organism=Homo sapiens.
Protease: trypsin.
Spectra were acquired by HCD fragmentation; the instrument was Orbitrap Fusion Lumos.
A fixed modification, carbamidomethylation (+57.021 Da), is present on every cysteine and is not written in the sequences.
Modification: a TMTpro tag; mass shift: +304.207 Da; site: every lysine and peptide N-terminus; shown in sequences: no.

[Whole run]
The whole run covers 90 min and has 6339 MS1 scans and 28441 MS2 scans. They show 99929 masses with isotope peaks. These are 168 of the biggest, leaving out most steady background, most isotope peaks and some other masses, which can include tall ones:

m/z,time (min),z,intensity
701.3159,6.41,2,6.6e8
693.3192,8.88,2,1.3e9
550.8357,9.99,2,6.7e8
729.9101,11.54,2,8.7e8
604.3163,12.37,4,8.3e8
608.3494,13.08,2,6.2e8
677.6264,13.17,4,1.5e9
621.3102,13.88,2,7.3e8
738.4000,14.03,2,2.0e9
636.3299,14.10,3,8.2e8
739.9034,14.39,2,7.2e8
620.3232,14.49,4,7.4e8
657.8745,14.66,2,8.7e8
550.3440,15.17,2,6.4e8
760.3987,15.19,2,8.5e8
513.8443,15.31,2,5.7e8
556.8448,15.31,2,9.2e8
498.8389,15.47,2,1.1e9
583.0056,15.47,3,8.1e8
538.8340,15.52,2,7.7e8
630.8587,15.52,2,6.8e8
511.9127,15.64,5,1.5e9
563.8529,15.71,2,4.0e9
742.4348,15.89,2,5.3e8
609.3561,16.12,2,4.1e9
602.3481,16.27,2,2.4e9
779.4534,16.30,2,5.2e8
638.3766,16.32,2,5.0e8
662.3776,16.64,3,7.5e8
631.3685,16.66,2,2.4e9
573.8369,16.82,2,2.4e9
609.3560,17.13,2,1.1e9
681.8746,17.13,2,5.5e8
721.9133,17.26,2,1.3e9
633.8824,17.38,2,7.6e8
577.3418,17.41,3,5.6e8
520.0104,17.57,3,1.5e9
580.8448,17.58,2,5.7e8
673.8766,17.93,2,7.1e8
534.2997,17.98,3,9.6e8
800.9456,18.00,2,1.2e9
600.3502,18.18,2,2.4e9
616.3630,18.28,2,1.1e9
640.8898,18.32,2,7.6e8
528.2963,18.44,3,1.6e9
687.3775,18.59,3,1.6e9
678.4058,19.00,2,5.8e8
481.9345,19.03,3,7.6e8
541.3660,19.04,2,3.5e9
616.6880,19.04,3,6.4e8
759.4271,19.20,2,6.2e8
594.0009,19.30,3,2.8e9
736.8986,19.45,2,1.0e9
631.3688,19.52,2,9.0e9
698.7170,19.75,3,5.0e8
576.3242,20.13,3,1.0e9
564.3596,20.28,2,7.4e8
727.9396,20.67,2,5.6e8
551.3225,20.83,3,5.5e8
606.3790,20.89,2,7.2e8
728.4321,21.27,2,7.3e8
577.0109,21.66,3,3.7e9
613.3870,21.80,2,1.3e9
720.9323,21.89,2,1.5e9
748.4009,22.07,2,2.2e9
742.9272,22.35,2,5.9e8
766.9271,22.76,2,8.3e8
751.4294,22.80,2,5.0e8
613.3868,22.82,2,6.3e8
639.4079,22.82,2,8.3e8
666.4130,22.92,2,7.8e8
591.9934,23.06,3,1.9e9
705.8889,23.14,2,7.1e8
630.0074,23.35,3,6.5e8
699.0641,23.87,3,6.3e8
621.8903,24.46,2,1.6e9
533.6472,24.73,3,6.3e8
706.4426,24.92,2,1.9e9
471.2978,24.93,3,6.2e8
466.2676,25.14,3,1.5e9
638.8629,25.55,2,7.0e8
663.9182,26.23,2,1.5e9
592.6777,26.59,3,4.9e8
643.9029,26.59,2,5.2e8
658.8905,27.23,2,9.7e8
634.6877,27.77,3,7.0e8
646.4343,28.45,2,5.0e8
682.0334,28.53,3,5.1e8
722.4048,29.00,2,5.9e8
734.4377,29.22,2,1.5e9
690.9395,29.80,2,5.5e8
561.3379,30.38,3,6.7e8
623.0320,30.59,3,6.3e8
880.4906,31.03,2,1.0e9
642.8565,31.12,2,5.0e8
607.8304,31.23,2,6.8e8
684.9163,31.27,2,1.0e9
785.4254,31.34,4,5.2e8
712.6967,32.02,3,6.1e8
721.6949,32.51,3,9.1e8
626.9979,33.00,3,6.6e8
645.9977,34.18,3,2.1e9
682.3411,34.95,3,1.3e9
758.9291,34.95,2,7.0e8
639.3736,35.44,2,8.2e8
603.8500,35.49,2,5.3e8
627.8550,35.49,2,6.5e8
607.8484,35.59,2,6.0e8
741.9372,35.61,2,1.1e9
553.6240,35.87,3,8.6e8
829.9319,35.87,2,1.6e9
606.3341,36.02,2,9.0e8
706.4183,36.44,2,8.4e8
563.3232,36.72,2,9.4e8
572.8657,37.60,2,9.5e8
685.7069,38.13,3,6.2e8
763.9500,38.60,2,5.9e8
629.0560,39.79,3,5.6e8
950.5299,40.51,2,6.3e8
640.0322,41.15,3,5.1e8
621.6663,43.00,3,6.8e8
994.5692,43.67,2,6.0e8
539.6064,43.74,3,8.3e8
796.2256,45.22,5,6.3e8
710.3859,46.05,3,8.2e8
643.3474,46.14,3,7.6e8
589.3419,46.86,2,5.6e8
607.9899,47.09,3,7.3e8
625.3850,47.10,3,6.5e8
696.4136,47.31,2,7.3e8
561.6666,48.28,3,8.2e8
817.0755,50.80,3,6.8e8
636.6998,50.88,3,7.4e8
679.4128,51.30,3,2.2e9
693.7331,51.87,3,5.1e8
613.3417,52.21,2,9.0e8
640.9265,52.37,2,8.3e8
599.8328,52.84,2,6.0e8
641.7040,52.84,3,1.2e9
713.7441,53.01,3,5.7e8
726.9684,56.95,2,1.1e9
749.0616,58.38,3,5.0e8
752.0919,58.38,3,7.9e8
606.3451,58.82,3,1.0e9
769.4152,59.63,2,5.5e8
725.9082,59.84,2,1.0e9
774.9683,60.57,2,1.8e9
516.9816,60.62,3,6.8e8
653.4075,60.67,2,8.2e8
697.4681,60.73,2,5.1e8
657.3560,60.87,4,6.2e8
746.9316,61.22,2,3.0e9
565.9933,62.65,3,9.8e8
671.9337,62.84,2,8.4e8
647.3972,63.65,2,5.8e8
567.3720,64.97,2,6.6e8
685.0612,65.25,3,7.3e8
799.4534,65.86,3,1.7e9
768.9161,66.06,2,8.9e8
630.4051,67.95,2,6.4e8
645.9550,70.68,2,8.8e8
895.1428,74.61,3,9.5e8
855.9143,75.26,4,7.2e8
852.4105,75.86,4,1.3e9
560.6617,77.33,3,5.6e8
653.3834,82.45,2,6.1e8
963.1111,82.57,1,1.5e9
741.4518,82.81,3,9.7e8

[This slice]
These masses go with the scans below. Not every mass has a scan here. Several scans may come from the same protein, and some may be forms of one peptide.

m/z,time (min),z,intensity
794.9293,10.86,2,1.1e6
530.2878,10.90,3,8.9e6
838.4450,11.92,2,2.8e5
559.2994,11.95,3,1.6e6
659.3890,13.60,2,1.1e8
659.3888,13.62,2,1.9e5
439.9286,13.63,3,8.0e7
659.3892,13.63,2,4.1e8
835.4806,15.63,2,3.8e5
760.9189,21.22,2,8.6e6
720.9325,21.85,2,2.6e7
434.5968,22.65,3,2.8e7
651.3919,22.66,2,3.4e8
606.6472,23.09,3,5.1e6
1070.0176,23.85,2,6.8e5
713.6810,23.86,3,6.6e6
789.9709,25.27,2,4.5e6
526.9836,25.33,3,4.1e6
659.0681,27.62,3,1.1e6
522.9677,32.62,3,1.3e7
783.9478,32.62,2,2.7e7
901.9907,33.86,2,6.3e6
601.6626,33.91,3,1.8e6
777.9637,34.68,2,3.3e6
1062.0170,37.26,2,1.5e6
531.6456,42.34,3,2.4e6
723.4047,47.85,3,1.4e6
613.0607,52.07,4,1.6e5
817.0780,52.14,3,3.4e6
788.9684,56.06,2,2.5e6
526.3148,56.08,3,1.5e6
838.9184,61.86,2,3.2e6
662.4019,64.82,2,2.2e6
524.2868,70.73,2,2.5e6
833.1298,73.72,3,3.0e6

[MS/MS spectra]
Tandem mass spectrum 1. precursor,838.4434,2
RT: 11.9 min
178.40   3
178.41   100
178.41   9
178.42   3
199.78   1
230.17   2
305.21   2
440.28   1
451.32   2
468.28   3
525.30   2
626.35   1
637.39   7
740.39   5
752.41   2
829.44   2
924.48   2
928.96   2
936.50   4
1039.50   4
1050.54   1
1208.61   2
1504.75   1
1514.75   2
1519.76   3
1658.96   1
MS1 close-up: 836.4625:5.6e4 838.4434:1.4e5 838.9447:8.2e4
Assignments:
mz,ion
451.32,y1+ +K
637.39,y3+ +GE
752.41,y4+ +N[Deamidated]
936.50,y6+ +PS
1050.54,y7+ +N
1208.61,y9+ +GT
468.28,b1+ +Y
525.30,b2+ +G
626.35,b3+ +T
740.39,b4+ +N
924.48,b6+ +PS
1039.50,b7+ +N[Deamidated]
440.28,a1+
829.44,precursor-H2O++
305.21,tag ion
ID: YGTNPSN[Deamidated]GEK, firm, 99%
Source protein: RING-type E3 ubiquitin-protein ligase PPIL2 (PPIL2, Q13356)

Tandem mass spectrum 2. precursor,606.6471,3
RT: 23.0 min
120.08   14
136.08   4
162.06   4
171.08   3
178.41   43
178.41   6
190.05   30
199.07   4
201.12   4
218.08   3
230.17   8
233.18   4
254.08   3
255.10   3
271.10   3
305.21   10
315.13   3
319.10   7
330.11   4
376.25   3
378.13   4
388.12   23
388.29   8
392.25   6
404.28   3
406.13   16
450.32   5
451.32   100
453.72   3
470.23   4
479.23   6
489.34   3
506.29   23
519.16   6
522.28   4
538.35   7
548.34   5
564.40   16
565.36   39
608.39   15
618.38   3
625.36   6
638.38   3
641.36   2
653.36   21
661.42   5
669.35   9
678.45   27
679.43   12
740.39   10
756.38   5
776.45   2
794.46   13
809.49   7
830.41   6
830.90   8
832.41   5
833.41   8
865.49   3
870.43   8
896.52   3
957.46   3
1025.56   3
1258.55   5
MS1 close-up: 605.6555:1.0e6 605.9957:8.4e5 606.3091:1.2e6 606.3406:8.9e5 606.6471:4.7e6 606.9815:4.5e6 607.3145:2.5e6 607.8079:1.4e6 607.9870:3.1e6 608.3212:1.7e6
Assignments: nothing assigned
ID: no confident match

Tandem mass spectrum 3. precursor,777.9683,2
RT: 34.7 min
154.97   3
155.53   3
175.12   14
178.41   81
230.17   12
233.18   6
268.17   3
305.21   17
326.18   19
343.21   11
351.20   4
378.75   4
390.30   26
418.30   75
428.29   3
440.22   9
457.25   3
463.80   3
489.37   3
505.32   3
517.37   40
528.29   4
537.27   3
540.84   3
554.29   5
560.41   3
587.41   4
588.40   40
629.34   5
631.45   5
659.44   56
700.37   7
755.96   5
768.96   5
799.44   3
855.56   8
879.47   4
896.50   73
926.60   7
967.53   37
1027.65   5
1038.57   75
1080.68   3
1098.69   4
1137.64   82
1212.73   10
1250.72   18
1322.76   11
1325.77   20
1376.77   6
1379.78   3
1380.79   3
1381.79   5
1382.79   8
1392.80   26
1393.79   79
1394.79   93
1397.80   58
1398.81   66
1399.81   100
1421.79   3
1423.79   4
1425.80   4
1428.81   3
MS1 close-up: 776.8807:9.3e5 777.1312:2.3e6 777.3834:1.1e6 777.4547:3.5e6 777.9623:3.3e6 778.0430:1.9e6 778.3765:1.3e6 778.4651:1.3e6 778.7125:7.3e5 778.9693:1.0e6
Assignments:
mz,ion
175.12,y1+ +R
343.21,y3+ +PA
457.25,y4+ +N
528.29,y5+ +A
629.34,y6+ +T
700.37,y7+ +A
799.44,y8+ +V
896.50,y9+ +P
967.53,y10+ +A
1038.57,y11+ +A
1137.64,y12+ +V
418.30,b1+ +L
517.37,b2+ +V
588.40,b3+ +A
659.44,b4+ +A
855.56,b6+ +PV
926.60,b7+ +A
1027.65,b8+ +T
1098.69,b9+ +A
1212.73,b10+ +N
326.18,y3-NH3+
440.22,y4-NH3+
879.47,y9-NH3+
1080.68,b9-H2O+
390.30,a1+
489.37,a2+
560.41,a3+
631.45,a4+
768.96,precursor-H2O++
268.17,int(APV)
554.29,int(PVATAN)
305.21,tag ion
ID: LVAAPVATANPAR, firm, 99%
Source protein: Ribitol 5-phosphate transferase FKRP (FKRP, Q9H9S5)

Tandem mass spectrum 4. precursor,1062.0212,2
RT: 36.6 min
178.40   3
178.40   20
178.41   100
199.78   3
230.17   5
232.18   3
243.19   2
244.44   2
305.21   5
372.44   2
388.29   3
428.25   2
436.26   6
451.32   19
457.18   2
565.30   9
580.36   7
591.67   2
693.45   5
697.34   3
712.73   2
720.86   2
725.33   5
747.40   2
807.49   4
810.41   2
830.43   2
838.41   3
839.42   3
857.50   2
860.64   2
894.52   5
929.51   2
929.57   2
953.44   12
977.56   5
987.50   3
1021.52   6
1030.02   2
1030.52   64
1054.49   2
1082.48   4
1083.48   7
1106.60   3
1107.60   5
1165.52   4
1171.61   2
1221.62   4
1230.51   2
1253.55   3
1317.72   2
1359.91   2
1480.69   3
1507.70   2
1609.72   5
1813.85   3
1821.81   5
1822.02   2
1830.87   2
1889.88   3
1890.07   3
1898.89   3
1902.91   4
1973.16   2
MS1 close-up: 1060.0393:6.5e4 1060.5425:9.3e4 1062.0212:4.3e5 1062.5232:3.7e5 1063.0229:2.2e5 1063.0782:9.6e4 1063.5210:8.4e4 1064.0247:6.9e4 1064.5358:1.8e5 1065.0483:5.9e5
Assignments:
mz,ion
451.32,y1+ +K
580.36,y2+ +E
693.45,y3+ +L
807.49,y4+ +N
894.52,y5+ +S
436.26,b1+ +M
565.30,b2+ +E
725.33,b3+ +C
838.41,b4+ +L
953.44,b5+ +D
1082.48,b6+ +E
977.56,y6-CH4SO+
1106.60,y7-CH4SO+
1221.62,y8-CH4SO+
1165.52,b7-CH4SO+
697.34,a3+
810.41,a4+
1054.49,a6+
1030.02,precursor-CH4SO++
305.21,tag ion
ID: MECLDEM[Oxidation]SNLEK, firm, 99%
Source protein: Breast cancer metastasis-suppressor 1-like protein (BRMS1L, Q5PSV4)

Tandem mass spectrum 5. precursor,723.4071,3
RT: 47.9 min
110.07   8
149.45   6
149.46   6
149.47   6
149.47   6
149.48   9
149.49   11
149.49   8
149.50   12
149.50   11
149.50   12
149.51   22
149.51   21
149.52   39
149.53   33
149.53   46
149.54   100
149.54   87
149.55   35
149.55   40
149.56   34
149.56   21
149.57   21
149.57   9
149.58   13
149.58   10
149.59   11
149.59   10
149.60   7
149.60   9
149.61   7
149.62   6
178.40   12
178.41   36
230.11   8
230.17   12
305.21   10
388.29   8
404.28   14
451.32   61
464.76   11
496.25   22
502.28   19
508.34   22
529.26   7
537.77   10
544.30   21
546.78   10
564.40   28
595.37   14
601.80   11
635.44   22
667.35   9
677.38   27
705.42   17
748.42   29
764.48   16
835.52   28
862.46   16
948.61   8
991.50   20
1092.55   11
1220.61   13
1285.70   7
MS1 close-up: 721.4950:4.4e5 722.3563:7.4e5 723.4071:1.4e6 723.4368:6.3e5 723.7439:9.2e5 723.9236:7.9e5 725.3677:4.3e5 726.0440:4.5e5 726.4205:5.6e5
Assignments:
mz,ion
451.32,y1+ +K
564.40,y2+ +L
635.44,y3+ +A
764.48,y4+ +E
835.52,y5+ +A
948.61,y6+ +I
404.28,b1+ +V
677.38,b4+ +SGE
748.42,b5+ +A
862.46,b6+ +N
991.50,b7+ +E
1092.55,b8+ +T
1220.61,b9+ +Q
305.21,tag ion
ID: VSGEANETQIAEALK, firm, 99%
Source protein: Protein zyg-11 homolog B (ZYG11B, Q9C0D3)

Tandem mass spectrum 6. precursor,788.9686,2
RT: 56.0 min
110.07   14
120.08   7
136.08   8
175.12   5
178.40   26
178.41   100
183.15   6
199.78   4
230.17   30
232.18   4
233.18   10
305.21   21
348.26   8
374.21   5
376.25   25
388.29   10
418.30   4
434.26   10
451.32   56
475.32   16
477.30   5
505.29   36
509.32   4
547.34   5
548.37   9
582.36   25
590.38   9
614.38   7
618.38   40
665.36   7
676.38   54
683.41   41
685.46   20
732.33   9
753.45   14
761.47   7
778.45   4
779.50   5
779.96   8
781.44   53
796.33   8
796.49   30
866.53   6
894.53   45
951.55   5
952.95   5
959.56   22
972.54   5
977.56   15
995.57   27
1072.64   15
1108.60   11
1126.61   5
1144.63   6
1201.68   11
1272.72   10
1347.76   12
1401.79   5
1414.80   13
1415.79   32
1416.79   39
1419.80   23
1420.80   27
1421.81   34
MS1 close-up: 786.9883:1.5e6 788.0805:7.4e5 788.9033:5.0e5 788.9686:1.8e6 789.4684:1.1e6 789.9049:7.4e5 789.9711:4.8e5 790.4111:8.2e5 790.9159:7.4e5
Assignments:
mz,ion
451.32,y1+ +K
582.36,y2+ +M
683.41,y3+ +T
796.49,y4+ +L
959.56,y5+ +Y
1072.64,y6+ +L
1201.68,y7+ +E
376.25,b1+ +A
505.29,b2+ +E
618.38,b3+ +L
781.44,b4+ +Y
894.53,b5+ +L
995.57,b6+ +T
1126.61,b7+ +M
977.56,b6-H2O+
1108.60,b7-H2O+
348.26,a1+
477.30,a2+
590.38,a3+
753.45,a4+
866.53,a5+
779.96,precursor-H2O++
136.08,imm Y
305.21,tag ion
ID: AELYLTMK, firm, 99%
Source protein: LON peptidase N-terminal domain and RING finger protein 2 (LONRF2, Q1L5Z9)

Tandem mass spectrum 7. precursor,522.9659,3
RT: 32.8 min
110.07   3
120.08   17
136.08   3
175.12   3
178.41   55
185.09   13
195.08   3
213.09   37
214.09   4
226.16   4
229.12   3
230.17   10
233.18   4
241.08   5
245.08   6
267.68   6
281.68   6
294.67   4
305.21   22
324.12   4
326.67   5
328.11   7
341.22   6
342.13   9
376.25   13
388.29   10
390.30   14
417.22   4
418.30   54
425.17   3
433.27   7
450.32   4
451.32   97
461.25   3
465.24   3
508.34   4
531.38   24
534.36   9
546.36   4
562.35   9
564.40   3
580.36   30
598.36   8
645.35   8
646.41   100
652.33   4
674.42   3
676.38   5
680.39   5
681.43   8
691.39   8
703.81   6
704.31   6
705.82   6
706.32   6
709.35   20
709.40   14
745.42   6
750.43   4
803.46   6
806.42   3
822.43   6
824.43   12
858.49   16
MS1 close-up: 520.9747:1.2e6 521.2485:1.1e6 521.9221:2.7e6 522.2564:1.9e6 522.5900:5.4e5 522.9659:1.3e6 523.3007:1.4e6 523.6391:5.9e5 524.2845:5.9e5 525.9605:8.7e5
Assignments:
mz,ion
451.32,y1+ +K
226.16,y1++
580.36,y2+ +E
709.40,y3+ +E
824.43,y4+ +D
461.25,y5++ +P
418.30,b1+ +I
531.38,b2+ +I
646.41,b3+ +D
858.49,b5+ +PD
562.35,y2-H2O+
281.68,y2-H2O++
691.39,y3-H2O+
806.42,y4-H2O+
390.30,a1+
185.09,int(DP-CO)
213.09,int(DP)
229.12,int(ID)
245.08,int(DE)
324.12,int(PDE-H2O)
328.11,int(DPD)
342.13,int(PDE)
305.21,tag ion
ID: IIDPDEEK, firm, 99%
Source protein: RING-type E3 ubiquitin-protein ligase PPIL2 (PPIL2, Q13356)

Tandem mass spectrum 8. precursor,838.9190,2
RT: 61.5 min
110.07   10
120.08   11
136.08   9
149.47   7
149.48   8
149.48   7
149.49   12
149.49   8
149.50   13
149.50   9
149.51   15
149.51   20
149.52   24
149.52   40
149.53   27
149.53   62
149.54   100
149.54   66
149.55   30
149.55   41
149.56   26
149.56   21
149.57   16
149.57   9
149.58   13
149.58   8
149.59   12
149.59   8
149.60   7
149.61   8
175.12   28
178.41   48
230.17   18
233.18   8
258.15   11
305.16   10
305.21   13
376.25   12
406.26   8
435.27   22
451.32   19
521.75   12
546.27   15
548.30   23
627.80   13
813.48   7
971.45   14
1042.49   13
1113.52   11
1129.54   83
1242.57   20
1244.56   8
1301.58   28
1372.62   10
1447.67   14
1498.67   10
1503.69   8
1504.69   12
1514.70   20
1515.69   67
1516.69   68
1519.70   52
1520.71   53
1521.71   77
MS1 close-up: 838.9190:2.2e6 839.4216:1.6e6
Assignments:
mz,ion
175.12,y1+ +R
435.27,y3+ +LF
1129.54,y9+
1244.56,y10+ +D
1301.58,y11+ +G
376.25,b1+ +A
548.30,b3+ +GD
971.45,b6+ +YEM
1042.49,b7+ +A
1113.52,b8+ +A
1242.57,b9+ +E
305.16,y2-NH3+
120.08,imm F
136.08,imm Y
305.21,tag ion
ID: AGDYEMAAELFR, firm, 99%
Source protein: LON peptidase N-terminal domain and RING finger protein 2 (LONRF2, Q1L5Z9)

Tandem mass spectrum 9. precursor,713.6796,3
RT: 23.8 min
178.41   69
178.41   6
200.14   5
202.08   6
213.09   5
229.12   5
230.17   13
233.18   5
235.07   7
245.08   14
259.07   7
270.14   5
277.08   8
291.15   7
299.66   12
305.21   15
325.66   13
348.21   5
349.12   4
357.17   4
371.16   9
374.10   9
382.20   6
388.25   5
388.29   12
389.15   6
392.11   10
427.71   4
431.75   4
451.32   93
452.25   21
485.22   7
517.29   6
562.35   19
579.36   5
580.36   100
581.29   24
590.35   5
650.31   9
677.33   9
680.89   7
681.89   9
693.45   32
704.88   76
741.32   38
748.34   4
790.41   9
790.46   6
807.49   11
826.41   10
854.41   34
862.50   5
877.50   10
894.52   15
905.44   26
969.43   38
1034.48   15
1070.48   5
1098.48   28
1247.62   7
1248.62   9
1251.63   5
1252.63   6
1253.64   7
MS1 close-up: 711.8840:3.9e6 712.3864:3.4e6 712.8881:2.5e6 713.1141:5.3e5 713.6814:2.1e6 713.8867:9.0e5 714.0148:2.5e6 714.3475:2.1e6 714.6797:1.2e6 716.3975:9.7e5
Against scan 4, this peptide measures about 15.99 Da heavier. Recurring here: scan 4's y1+, y2+, y3+, y4+ and y5+. Moved by the same mass: scan 4's b1+ to 452.25, b2+ to 581.29, b3+ to 741.32, b4+ to 854.41, b5+ to 969.43.
Assignments:
mz,ion
451.32,y1+ +K
580.36,y2+ +E
693.45,y3+ +L
807.49,y4+ +N
894.52,y5+ +S
452.25,b1+ +M[Oxidation]
581.29,b2+ +E
741.32,b3+ +C
854.41,b4+ +L
969.43,b5+ +D
1098.48,b6+ +E
562.35,y2-H2O+
790.46,y4-NH3+
877.50,y5-NH3+
517.29,b2-CH4SO+
677.33,b3-CH4SO+
790.41,b4-CH4SO+
905.44,b5-CH4SO+
1034.48,b6-CH4SO+
826.41,a4+
1070.48,a6+
202.08,int(SN)
229.12,int(LD)
235.07,int(M[Oxidation]S)
245.08,int(DE)
259.07,int(EM[Oxidation]-H2O)
277.08,int(EM[Oxidation])
349.12,int(M[Oxidation]SN)
374.10,int(DEM[Oxidation]-H2O)
389.15,int(CLD)
392.11,int(DEM[Oxidation])
305.21,tag ion
ID: M[Oxidation]ECLDEM[Oxidation]SNLEK, firm, 99%
Source protein: Breast cancer metastasis-suppressor 1-like protein (BRMS1L, Q5PSV4)

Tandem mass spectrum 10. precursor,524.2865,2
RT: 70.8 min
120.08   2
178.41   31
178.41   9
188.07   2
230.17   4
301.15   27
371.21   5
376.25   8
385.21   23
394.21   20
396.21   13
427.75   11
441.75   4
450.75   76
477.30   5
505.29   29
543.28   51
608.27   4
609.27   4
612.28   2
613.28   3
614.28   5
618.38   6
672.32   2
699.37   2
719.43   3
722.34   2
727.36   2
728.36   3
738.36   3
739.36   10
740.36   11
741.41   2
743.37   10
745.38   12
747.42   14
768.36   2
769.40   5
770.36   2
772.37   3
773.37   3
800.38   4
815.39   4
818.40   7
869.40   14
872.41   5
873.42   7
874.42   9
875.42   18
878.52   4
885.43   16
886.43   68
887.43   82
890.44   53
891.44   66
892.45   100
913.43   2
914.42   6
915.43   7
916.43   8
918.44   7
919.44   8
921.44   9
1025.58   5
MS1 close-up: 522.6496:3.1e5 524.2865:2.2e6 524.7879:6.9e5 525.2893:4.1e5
Assignments: nothing assigned
ID: not identified

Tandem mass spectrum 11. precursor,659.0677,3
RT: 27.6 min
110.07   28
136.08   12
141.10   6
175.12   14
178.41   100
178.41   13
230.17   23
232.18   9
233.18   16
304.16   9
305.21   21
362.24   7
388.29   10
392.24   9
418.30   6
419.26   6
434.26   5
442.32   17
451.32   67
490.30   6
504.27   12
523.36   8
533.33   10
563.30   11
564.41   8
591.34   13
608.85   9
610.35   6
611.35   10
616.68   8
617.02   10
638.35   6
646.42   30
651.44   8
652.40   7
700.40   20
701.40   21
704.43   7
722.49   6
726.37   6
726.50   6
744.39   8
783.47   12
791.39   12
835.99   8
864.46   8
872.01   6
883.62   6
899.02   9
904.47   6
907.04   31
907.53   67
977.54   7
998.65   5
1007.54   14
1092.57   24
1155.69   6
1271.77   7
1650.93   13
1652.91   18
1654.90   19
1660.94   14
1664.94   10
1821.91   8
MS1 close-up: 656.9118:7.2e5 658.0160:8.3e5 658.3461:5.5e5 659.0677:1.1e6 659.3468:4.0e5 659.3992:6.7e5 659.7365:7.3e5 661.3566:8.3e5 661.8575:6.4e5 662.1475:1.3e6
Assignments:
mz,ion
451.32,y1+ +K
883.62,y2+ +K
442.32,y2++
998.65,y3+ +D
1271.77,y5+ +CI
362.24,b1+ +G
490.30,b2+ +Q
591.34,b3+ +T
704.43,b4+ +I
864.46,b5+ +C
977.54,b6+ +I
1092.57,b7+ +D
305.21,tag ion
ID: GQTICIDKK, firm, 99%
Source protein: Breast cancer metastasis-suppressor 1-like protein (BRMS1L, Q5PSV4)

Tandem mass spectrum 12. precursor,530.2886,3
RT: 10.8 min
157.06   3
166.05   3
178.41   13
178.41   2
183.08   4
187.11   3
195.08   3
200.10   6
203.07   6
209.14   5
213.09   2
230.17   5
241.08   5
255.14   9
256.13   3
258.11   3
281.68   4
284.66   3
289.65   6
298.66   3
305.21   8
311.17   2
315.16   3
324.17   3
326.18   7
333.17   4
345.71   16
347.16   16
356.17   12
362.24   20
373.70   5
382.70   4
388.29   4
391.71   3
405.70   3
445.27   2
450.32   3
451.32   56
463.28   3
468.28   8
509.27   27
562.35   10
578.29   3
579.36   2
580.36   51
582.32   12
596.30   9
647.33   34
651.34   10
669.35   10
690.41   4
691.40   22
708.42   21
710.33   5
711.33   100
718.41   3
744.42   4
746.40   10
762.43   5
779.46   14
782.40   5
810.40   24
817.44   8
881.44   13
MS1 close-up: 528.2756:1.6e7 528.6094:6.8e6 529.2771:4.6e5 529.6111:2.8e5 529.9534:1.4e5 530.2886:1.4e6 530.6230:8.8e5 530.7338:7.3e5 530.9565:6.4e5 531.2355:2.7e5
Assignments:
mz,ion
451.32,y1+ +K
580.36,y2+ +E
708.42,y3+ +Q
779.46,y4+ +A
362.24,b1+ +G
509.27,b2+ +M[Oxidation]
596.30,b3+ +S
711.33,b4+ +D
810.40,b5+ +V
881.44,b6+ +A
562.35,y2-H2O+
281.68,y2-H2O++
690.41,y3-H2O+
691.40,y3-NH3+
345.71,y3-H2O++
762.43,y4-NH3+
445.27,b2-CH4SO+
578.29,b3-H2O+
647.33,b4-CH4SO+
746.40,b5-CH4SO+
817.44,b6-CH4SO+
782.40,a5+
200.10,int(AQ)
203.07,int(SD)
258.11,int(QE)
305.21,tag ion
ID: GM[Oxidation]SDVAQEK, firm, 99%
Source protein: Protein flightless-1 homolog (FLII, Q13045)

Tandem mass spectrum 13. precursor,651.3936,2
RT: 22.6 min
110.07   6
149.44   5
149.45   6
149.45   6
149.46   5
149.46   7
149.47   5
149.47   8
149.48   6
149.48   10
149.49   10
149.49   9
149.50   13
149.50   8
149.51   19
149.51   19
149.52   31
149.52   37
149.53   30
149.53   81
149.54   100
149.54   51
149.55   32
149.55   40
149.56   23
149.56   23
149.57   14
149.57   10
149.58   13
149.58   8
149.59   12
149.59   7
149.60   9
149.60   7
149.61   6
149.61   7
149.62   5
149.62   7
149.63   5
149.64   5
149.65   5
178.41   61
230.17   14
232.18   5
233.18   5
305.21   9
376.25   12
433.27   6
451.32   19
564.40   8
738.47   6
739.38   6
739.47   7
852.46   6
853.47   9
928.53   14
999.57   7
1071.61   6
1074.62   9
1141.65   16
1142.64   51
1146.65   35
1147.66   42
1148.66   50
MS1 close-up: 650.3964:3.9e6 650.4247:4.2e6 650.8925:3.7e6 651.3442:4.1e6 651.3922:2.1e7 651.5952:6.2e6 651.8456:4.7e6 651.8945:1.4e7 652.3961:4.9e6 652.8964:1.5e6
Assignments:
mz,ion
451.32,y1+ +K
564.40,y2+ +L
738.47,y4+ +SS
376.25,b1+ +A
433.27,b2+ +G
305.21,tag ion
ID: AGMSSLK, good, 90%
Source protein: T-complex protein 1 subunit zeta (CCT6A, P40227) (or a close relative)

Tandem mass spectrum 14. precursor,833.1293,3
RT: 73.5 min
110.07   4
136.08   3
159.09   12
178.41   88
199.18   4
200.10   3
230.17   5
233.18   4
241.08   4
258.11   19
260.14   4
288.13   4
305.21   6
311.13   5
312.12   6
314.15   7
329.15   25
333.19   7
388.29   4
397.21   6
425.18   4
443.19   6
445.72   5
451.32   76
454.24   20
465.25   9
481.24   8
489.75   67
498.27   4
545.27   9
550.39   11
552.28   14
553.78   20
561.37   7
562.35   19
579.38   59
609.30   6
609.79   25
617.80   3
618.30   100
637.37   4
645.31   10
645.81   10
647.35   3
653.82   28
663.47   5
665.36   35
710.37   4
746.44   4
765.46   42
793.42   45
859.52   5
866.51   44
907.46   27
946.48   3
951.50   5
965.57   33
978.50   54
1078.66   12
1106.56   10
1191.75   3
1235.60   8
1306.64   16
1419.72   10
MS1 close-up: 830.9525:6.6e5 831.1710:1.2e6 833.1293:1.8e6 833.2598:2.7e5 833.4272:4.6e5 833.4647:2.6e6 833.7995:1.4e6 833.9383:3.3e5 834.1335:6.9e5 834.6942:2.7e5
Assignments:
mz,ion
451.32,y1+ +K
579.38,y2+ +Q
765.46,y3+ +W
866.51,y4+ +T
965.57,y5+ +V
1078.66,y6+ +I
1191.75,y7+ +L
465.25,b1+ +C
552.28,b2+ +S
665.36,b3+ +L
793.42,b4+ +Q
907.46,b5+ +N
978.50,b6+ +A
1106.56,b7+ +Q
1235.60,b8+ +E
1306.64,b9+ +A
1419.72,b10+ +L
561.37,y2-H2O+
562.35,y2-NH3+
647.35,b3-H2O+
637.37,a3+
200.10,int(AQ)
258.11,int(QE)
260.14,int(TW-CO)
288.13,int(TW)
311.13,int(AQE-H2O)
314.15,int(QNA)
329.15,int(AQE)
443.19,int(NAQE)
159.09,imm W
305.21,tag ion
ID: CSLQNAQEALIVTWQK, firm, 99%
Source protein: OX-2 membrane glycoprotein (CD200, P41217)

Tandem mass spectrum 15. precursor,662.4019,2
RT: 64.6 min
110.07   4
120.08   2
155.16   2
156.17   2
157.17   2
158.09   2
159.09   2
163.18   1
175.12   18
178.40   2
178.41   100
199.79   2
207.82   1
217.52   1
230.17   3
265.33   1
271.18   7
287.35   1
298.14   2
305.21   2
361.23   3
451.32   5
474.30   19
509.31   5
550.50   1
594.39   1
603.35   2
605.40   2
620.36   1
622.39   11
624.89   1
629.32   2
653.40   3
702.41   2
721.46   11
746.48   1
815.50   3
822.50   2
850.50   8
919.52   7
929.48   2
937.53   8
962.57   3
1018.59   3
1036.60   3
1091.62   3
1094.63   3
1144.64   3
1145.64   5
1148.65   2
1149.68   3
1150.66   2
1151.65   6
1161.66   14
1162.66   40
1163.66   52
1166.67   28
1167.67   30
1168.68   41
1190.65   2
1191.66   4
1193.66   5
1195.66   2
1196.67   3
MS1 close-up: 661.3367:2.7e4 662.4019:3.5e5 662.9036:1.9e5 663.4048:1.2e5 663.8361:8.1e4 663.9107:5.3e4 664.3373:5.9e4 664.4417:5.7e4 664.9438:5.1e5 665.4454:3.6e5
Assignments:
mz,ion
175.12,y1+ +R
474.30,y4+ +SVL
603.35,y5+ +E
702.41,y6+ +V
815.50,y7+ +I
962.57,y8+ +F
509.31,b2+ +GF
622.39,b3+ +I
721.46,b4+ +V
850.50,b5+ +E
937.53,b6+ +S
1036.60,b7+ +V
1149.68,b8+ +L
158.09,y1-NH3+
271.18,y2-NH3+
919.52,b6-H2O+
1018.59,b7-H2O+
594.39,a3+
822.50,a5+
653.40,precursor-H2O++
120.08,imm F
305.21,tag ion
ID: GFIVESVLR, firm, 99%
Source protein: Zinc finger protein 589 (ZNF589, Q86UQ0)

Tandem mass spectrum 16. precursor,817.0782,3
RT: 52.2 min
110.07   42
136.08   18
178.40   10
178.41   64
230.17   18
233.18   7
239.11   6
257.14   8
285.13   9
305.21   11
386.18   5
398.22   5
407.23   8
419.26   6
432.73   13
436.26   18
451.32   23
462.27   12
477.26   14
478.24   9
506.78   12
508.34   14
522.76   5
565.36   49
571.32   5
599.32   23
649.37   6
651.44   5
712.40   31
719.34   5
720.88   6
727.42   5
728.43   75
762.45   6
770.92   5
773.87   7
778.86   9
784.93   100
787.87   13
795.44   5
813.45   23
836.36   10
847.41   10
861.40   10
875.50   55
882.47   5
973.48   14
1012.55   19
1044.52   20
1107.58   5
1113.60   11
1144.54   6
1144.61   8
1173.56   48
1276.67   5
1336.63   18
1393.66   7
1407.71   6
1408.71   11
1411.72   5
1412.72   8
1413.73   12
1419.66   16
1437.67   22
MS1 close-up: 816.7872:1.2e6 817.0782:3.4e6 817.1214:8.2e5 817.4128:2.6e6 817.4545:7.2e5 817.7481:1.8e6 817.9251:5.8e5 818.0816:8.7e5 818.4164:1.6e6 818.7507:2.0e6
Assignments:
mz,ion
451.32,y1+ +K
508.34,y2+ +G
565.36,y3+ +G
728.43,y4+ +Y
875.50,y5+ +F
1012.55,y6+ +H
506.78,y6++
1113.60,y7+ +T
1276.67,y8+ +Y
436.26,b1+ +M
599.32,b2+ +Y
712.40,b3+ +I
813.45,b4+ +T
973.48,b5+ +C
1044.52,b6+ +A
1173.56,b7+ +E
1336.63,b8+ +Y
1437.67,b9+ +T
787.87,b10++ +H
861.40,b11++ +F
795.44,b4-H2O+
1419.66,b9-H2O+
778.86,b10-H2O++
571.32,a2+
239.11,int(TH)
257.14,int(HF-CO)
285.13,int(HF)
386.18,int(THF)
110.07,imm H
136.08,imm Y
305.21,tag ion
ID: MYITCAEYTHFYGGK, firm, 99%
Source protein: RING-type E3 ubiquitin-protein ligase PPIL2 (PPIL2, Q13356)

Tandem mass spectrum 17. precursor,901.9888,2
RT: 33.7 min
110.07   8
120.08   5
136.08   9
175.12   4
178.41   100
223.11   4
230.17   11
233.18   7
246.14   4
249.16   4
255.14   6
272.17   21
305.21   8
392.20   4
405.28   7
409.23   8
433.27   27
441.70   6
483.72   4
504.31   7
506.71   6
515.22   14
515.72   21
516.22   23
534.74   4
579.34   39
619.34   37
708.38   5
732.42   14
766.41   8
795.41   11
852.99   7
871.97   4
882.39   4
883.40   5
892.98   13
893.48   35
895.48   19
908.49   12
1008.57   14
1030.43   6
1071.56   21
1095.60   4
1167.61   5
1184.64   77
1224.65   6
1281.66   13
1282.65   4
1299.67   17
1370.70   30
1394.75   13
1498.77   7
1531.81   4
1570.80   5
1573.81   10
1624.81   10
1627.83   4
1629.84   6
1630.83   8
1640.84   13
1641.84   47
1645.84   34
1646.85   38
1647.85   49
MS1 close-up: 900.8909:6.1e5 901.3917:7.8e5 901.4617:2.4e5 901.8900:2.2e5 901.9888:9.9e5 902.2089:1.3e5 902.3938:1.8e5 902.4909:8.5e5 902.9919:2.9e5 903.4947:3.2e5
Assignments:
mz,ion
175.12,y1+ +R
272.17,y2+ +P
409.23,y3+ +H
579.34,y5+ +GL
708.38,y6+ +E
795.41,y7+ +S
908.49,y8+ +I
1071.56,y9+ +Y
1184.64,y10+ +L
1299.67,y11+ +D
1370.70,y12+ +A
433.27,b1+ +Q
504.31,b2+ +A
619.34,b3+ +D
732.42,b4+ +L
895.48,b5+ +Y
1008.57,b6+ +I
1095.60,b7+ +S
1224.65,b8+ +E
1281.66,b9+ +G
1394.75,b10+ +L
1531.81,b11+ +H
766.41,b11++
255.14,y2-NH3+
392.20,y3-NH3+
1167.61,y10-NH3+
1282.65,y11-NH3+
405.28,a1+
892.98,precursor-H2O++
893.48,precursor-NH3++
110.07,imm H
136.08,imm Y
305.21,tag ion
ID: QADLYISEGLHPR, firm, 99%
Source protein: T-complex protein 1 subunit zeta (CCT6A, P40227) (or a close relative)

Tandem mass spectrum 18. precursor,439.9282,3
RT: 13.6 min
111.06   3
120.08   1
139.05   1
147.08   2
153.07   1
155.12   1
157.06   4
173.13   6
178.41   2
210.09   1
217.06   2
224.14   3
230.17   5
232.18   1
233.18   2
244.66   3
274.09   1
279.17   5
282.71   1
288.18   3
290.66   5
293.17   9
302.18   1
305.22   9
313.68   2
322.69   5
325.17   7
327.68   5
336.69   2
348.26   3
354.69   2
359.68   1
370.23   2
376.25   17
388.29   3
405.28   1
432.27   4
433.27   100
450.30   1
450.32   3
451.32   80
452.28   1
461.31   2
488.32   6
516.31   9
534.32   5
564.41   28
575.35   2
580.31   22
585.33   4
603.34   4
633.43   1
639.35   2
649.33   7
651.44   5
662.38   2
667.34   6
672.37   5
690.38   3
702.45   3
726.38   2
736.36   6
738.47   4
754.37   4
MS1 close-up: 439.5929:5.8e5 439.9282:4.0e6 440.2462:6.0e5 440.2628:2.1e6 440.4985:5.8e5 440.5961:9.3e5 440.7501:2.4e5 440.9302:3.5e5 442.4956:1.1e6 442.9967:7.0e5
Compared with scan 13, the neutral mass is about 15.99 Da heavier. Shared peaks include scan 13's b1+, b2+, y1+, y2+ and y4+.
Assignments:
mz,ion
451.32,y1+ +K
564.41,y2+ +L
282.71,y2++
651.44,y3+ +S
738.47,y4+ +S
376.25,b1+ +A
433.27,b2+ +G
580.31,b3+ +M[Oxidation]
667.34,b4+ +S
754.37,b5+ +S
633.43,y3-H2O+
516.31,b3-CH4SO+
603.34,b4-CH4SO+
649.33,b4-H2O+
690.38,b5-CH4SO+
736.36,b5-H2O+
348.26,a1+
405.28,a2+
639.35,a4+
726.38,a5+
305.22,tag ion
ID: AGM[Oxidation]SSLK, firm, 99%
Source protein: T-complex protein 1 subunit zeta (CCT6A, P40227) (or a close relative)

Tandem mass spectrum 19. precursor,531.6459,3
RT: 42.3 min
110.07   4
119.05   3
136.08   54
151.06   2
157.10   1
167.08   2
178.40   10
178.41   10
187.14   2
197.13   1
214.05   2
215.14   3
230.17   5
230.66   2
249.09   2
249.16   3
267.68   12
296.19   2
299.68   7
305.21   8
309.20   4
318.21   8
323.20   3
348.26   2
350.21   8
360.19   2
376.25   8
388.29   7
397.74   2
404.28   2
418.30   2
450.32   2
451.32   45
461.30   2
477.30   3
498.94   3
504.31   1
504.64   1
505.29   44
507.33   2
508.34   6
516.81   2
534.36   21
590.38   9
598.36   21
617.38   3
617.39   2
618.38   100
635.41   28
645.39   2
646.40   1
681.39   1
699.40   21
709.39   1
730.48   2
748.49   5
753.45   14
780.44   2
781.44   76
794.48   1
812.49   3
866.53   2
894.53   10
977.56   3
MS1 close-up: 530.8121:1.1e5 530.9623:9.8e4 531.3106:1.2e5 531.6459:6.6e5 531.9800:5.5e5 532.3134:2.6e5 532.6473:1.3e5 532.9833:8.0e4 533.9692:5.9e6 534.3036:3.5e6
Compared with scan 6, this peptide measures about 15.99 Da heavier. The peaks in common include scan 6's b1+, b2+, b3+, b4+, b5+ and y1+. Moved by the same mass: scan 6's y2+ to 598.36, y3+ to 699.40, y4+ to 812.49.
Assignments:
mz,ion
451.32,y1+ +K
598.36,y2+ +M[Oxidation]
299.68,y2++
699.40,y3+ +T
350.21,y3++
812.49,y4+ +L
376.25,b1+ +A
505.29,b2+ +E
618.38,b3+ +L
781.44,b4+ +Y
894.53,b5+ +L
534.36,y2-CH4SO+
267.68,y2-CH4SO++
635.41,y3-CH4SO+
681.39,y3-H2O+
318.21,y3-CH4SO++
748.49,y4-CH4SO+
794.48,y4-H2O+
397.74,y4-H2O++
977.56,b6-H2O+
348.26,a1+
477.30,a2+
590.38,a3+
753.45,a4+
866.53,a5+
187.14,int(LT-CO)
197.13,int(LT-H2O)
215.14,int(LT)
249.09,int(TM[Oxidation])
136.08,imm Y
305.21,tag ion
ID: AELYLTM[Oxidation]K, firm, 99%
Source protein: LON peptidase N-terminal domain and RING finger protein 2 (LONRF2, Q1L5Z9)

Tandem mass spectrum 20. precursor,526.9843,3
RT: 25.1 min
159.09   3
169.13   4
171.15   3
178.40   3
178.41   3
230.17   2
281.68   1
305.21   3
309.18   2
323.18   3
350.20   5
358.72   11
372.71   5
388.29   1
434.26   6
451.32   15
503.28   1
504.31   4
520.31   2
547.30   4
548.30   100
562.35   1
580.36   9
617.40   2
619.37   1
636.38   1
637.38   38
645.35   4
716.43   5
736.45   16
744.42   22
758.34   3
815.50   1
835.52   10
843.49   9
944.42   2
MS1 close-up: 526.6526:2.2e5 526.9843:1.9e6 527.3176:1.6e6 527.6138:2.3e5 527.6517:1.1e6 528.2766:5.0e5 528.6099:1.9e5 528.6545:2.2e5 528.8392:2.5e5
Assignments:
mz,ion
451.32,y1+ +K
580.36,y2+ +E
637.38,y3+ +G
736.45,y4+ +V
835.52,y5+ +V
434.26,b1+ +E
548.30,b2+ +N
645.35,b3+ +P
744.42,b4+ +V
843.49,b5+ +V
562.35,y2-H2O+
281.68,y2-H2O++
619.37,y3-H2O+
520.31,a2+
716.43,a4+
815.50,a5+
305.21,tag ion
ID: ENPVVVGEK, firm, 99%
Source protein: AN1-type zinc finger protein 6 (ZFAND6, Q6FIF0)

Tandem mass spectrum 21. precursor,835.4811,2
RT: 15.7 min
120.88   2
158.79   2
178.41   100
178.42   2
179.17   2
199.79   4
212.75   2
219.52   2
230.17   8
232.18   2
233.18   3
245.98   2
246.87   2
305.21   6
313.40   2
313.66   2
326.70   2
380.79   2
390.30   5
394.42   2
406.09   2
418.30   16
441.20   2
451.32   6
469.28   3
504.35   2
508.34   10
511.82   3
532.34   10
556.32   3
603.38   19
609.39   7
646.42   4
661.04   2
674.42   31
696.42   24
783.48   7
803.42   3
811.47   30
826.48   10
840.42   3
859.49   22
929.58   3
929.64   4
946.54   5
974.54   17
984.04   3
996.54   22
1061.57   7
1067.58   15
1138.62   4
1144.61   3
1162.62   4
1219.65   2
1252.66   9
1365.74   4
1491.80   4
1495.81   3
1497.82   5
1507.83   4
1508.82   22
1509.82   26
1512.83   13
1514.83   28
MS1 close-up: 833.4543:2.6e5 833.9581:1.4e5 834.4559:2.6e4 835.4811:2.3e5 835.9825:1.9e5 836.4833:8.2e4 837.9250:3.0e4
Assignments:
mz,ion
451.32,y1+ +K
508.34,y2+ +G
609.39,y3+ +T
696.42,y4+ +S
859.49,y5+ +Y
996.54,y6+ +H
1067.58,y7+ +A
1138.62,y8+ +A
1252.66,y9+ +N
418.30,b1+ +L
532.34,b2+ +N
603.38,b3+ +A
674.42,b4+ +A
811.47,b5+ +H
974.54,b6+ +Y
1061.57,b7+ +S
1162.62,b8+ +T
1219.65,b9+ +G
1144.61,b8-H2O+
390.30,a1+
504.35,a2+
646.42,a4+
783.48,a5+
946.54,a6+
826.48,precursor-H2O++
305.21,tag ion
ID: LNAAHYSTGK, firm, 99%
Source protein: RING-type E3 ubiquitin-protein ligase PPIL2 (PPIL2, Q13356)

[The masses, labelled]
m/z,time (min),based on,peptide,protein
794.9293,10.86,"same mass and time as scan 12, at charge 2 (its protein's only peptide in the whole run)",GM[Oxidation]SDVAQEK,FLII (rests on one peptide)
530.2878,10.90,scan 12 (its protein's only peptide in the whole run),GM[Oxidation]SDVAQEK,FLII (rests on one peptide)
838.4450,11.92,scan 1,YGTNPSN[Deamidated]GEK,PPIL2
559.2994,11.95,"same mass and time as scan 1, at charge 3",YGTNPSN[Deamidated]GEK,PPIL2
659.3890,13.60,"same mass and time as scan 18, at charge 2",AGM[Oxidation]SSLK,CCT6A (or a close relative)
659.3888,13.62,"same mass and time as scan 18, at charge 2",AGM[Oxidation]SSLK,CCT6A (or a close relative)
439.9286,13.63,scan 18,AGM[Oxidation]SSLK,CCT6A (or a close relative)
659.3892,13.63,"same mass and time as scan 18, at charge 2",AGM[Oxidation]SSLK,CCT6A (or a close relative)
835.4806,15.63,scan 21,LNAAHYSTGK,PPIL2
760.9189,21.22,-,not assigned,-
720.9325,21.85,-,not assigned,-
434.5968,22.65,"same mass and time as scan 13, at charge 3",AGMSSLK,CCT6A (or a close relative)
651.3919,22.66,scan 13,AGMSSLK,CCT6A (or a close relative)
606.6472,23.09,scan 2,not assigned,-
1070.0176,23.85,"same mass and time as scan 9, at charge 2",M[Oxidation]ECLDEM[Oxidation]SNLEK,BRMS1L
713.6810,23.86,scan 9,M[Oxidation]ECLDEM[Oxidation]SNLEK,BRMS1L
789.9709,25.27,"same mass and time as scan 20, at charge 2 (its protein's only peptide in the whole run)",ENPVVVGEK,ZFAND6 (rests on one peptide)
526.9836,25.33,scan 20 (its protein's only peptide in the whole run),ENPVVVGEK,ZFAND6 (rests on one peptide)
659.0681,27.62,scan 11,GQTICIDKK,BRMS1L
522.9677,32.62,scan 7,IIDPDEEK,PPIL2
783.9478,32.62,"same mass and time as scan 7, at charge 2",IIDPDEEK,PPIL2
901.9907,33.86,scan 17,QADLYISEGLHPR,CCT6A (or a close relative)
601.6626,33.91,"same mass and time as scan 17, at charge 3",QADLYISEGLHPR,CCT6A (or a close relative)
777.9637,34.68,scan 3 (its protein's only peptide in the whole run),LVAAPVATANPAR,FKRP (rests on one peptide)
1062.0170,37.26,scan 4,MECLDEM[Oxidation]SNLEK,BRMS1L
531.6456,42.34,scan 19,AELYLTM[Oxidation]K,LONRF2
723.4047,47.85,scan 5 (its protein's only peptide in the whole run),VSGEANETQIAEALK,ZYG11B (rests on one peptide)
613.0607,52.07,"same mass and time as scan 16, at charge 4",MYITCAEYTHFYGGK,PPIL2
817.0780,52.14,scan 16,MYITCAEYTHFYGGK,PPIL2
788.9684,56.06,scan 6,AELYLTMK,LONRF2
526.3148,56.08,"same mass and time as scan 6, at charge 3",AELYLTMK,LONRF2
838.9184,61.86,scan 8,AGDYEMAAELFR,LONRF2
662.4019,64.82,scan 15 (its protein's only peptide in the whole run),GFIVESVLR,ZNF589 (rests on one peptide)
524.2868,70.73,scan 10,not assigned,-
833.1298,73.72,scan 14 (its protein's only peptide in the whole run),CSLQNAQEALIVTWQK,CD200 (rests on one peptide)

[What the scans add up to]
- Scans 1, 7, 16 and 21: 4 peptides of RING-type E3 ubiquitin-protein ligase PPIL2 (PPIL2, Q13356). These scans cover residues 11-25, 73-82, 181-188 and 236-245 of its 520 residues.
- Scans 4, 9 and 11: 2 peptides of Breast cancer metastasis-suppressor 1-like protein (BRMS1L, Q5PSV4). These scans cover residues 59-70 and 271-279 of its 323 residues.
- Scans 6, 8 and 19: 2 peptides of LON peptidase N-terminal domain and RING finger protein 2 (LONRF2, Q1L5Z9). These scans cover residues 36-47 and 238-245 of its 754 residues.
- Scans 13, 17 and 18: 2 peptides of T-complex protein 1 subunit zeta (CCT6A, P40227). These scans cover residues 105-117 and 524-530 of its 531 residues. Each could also come from a close relative.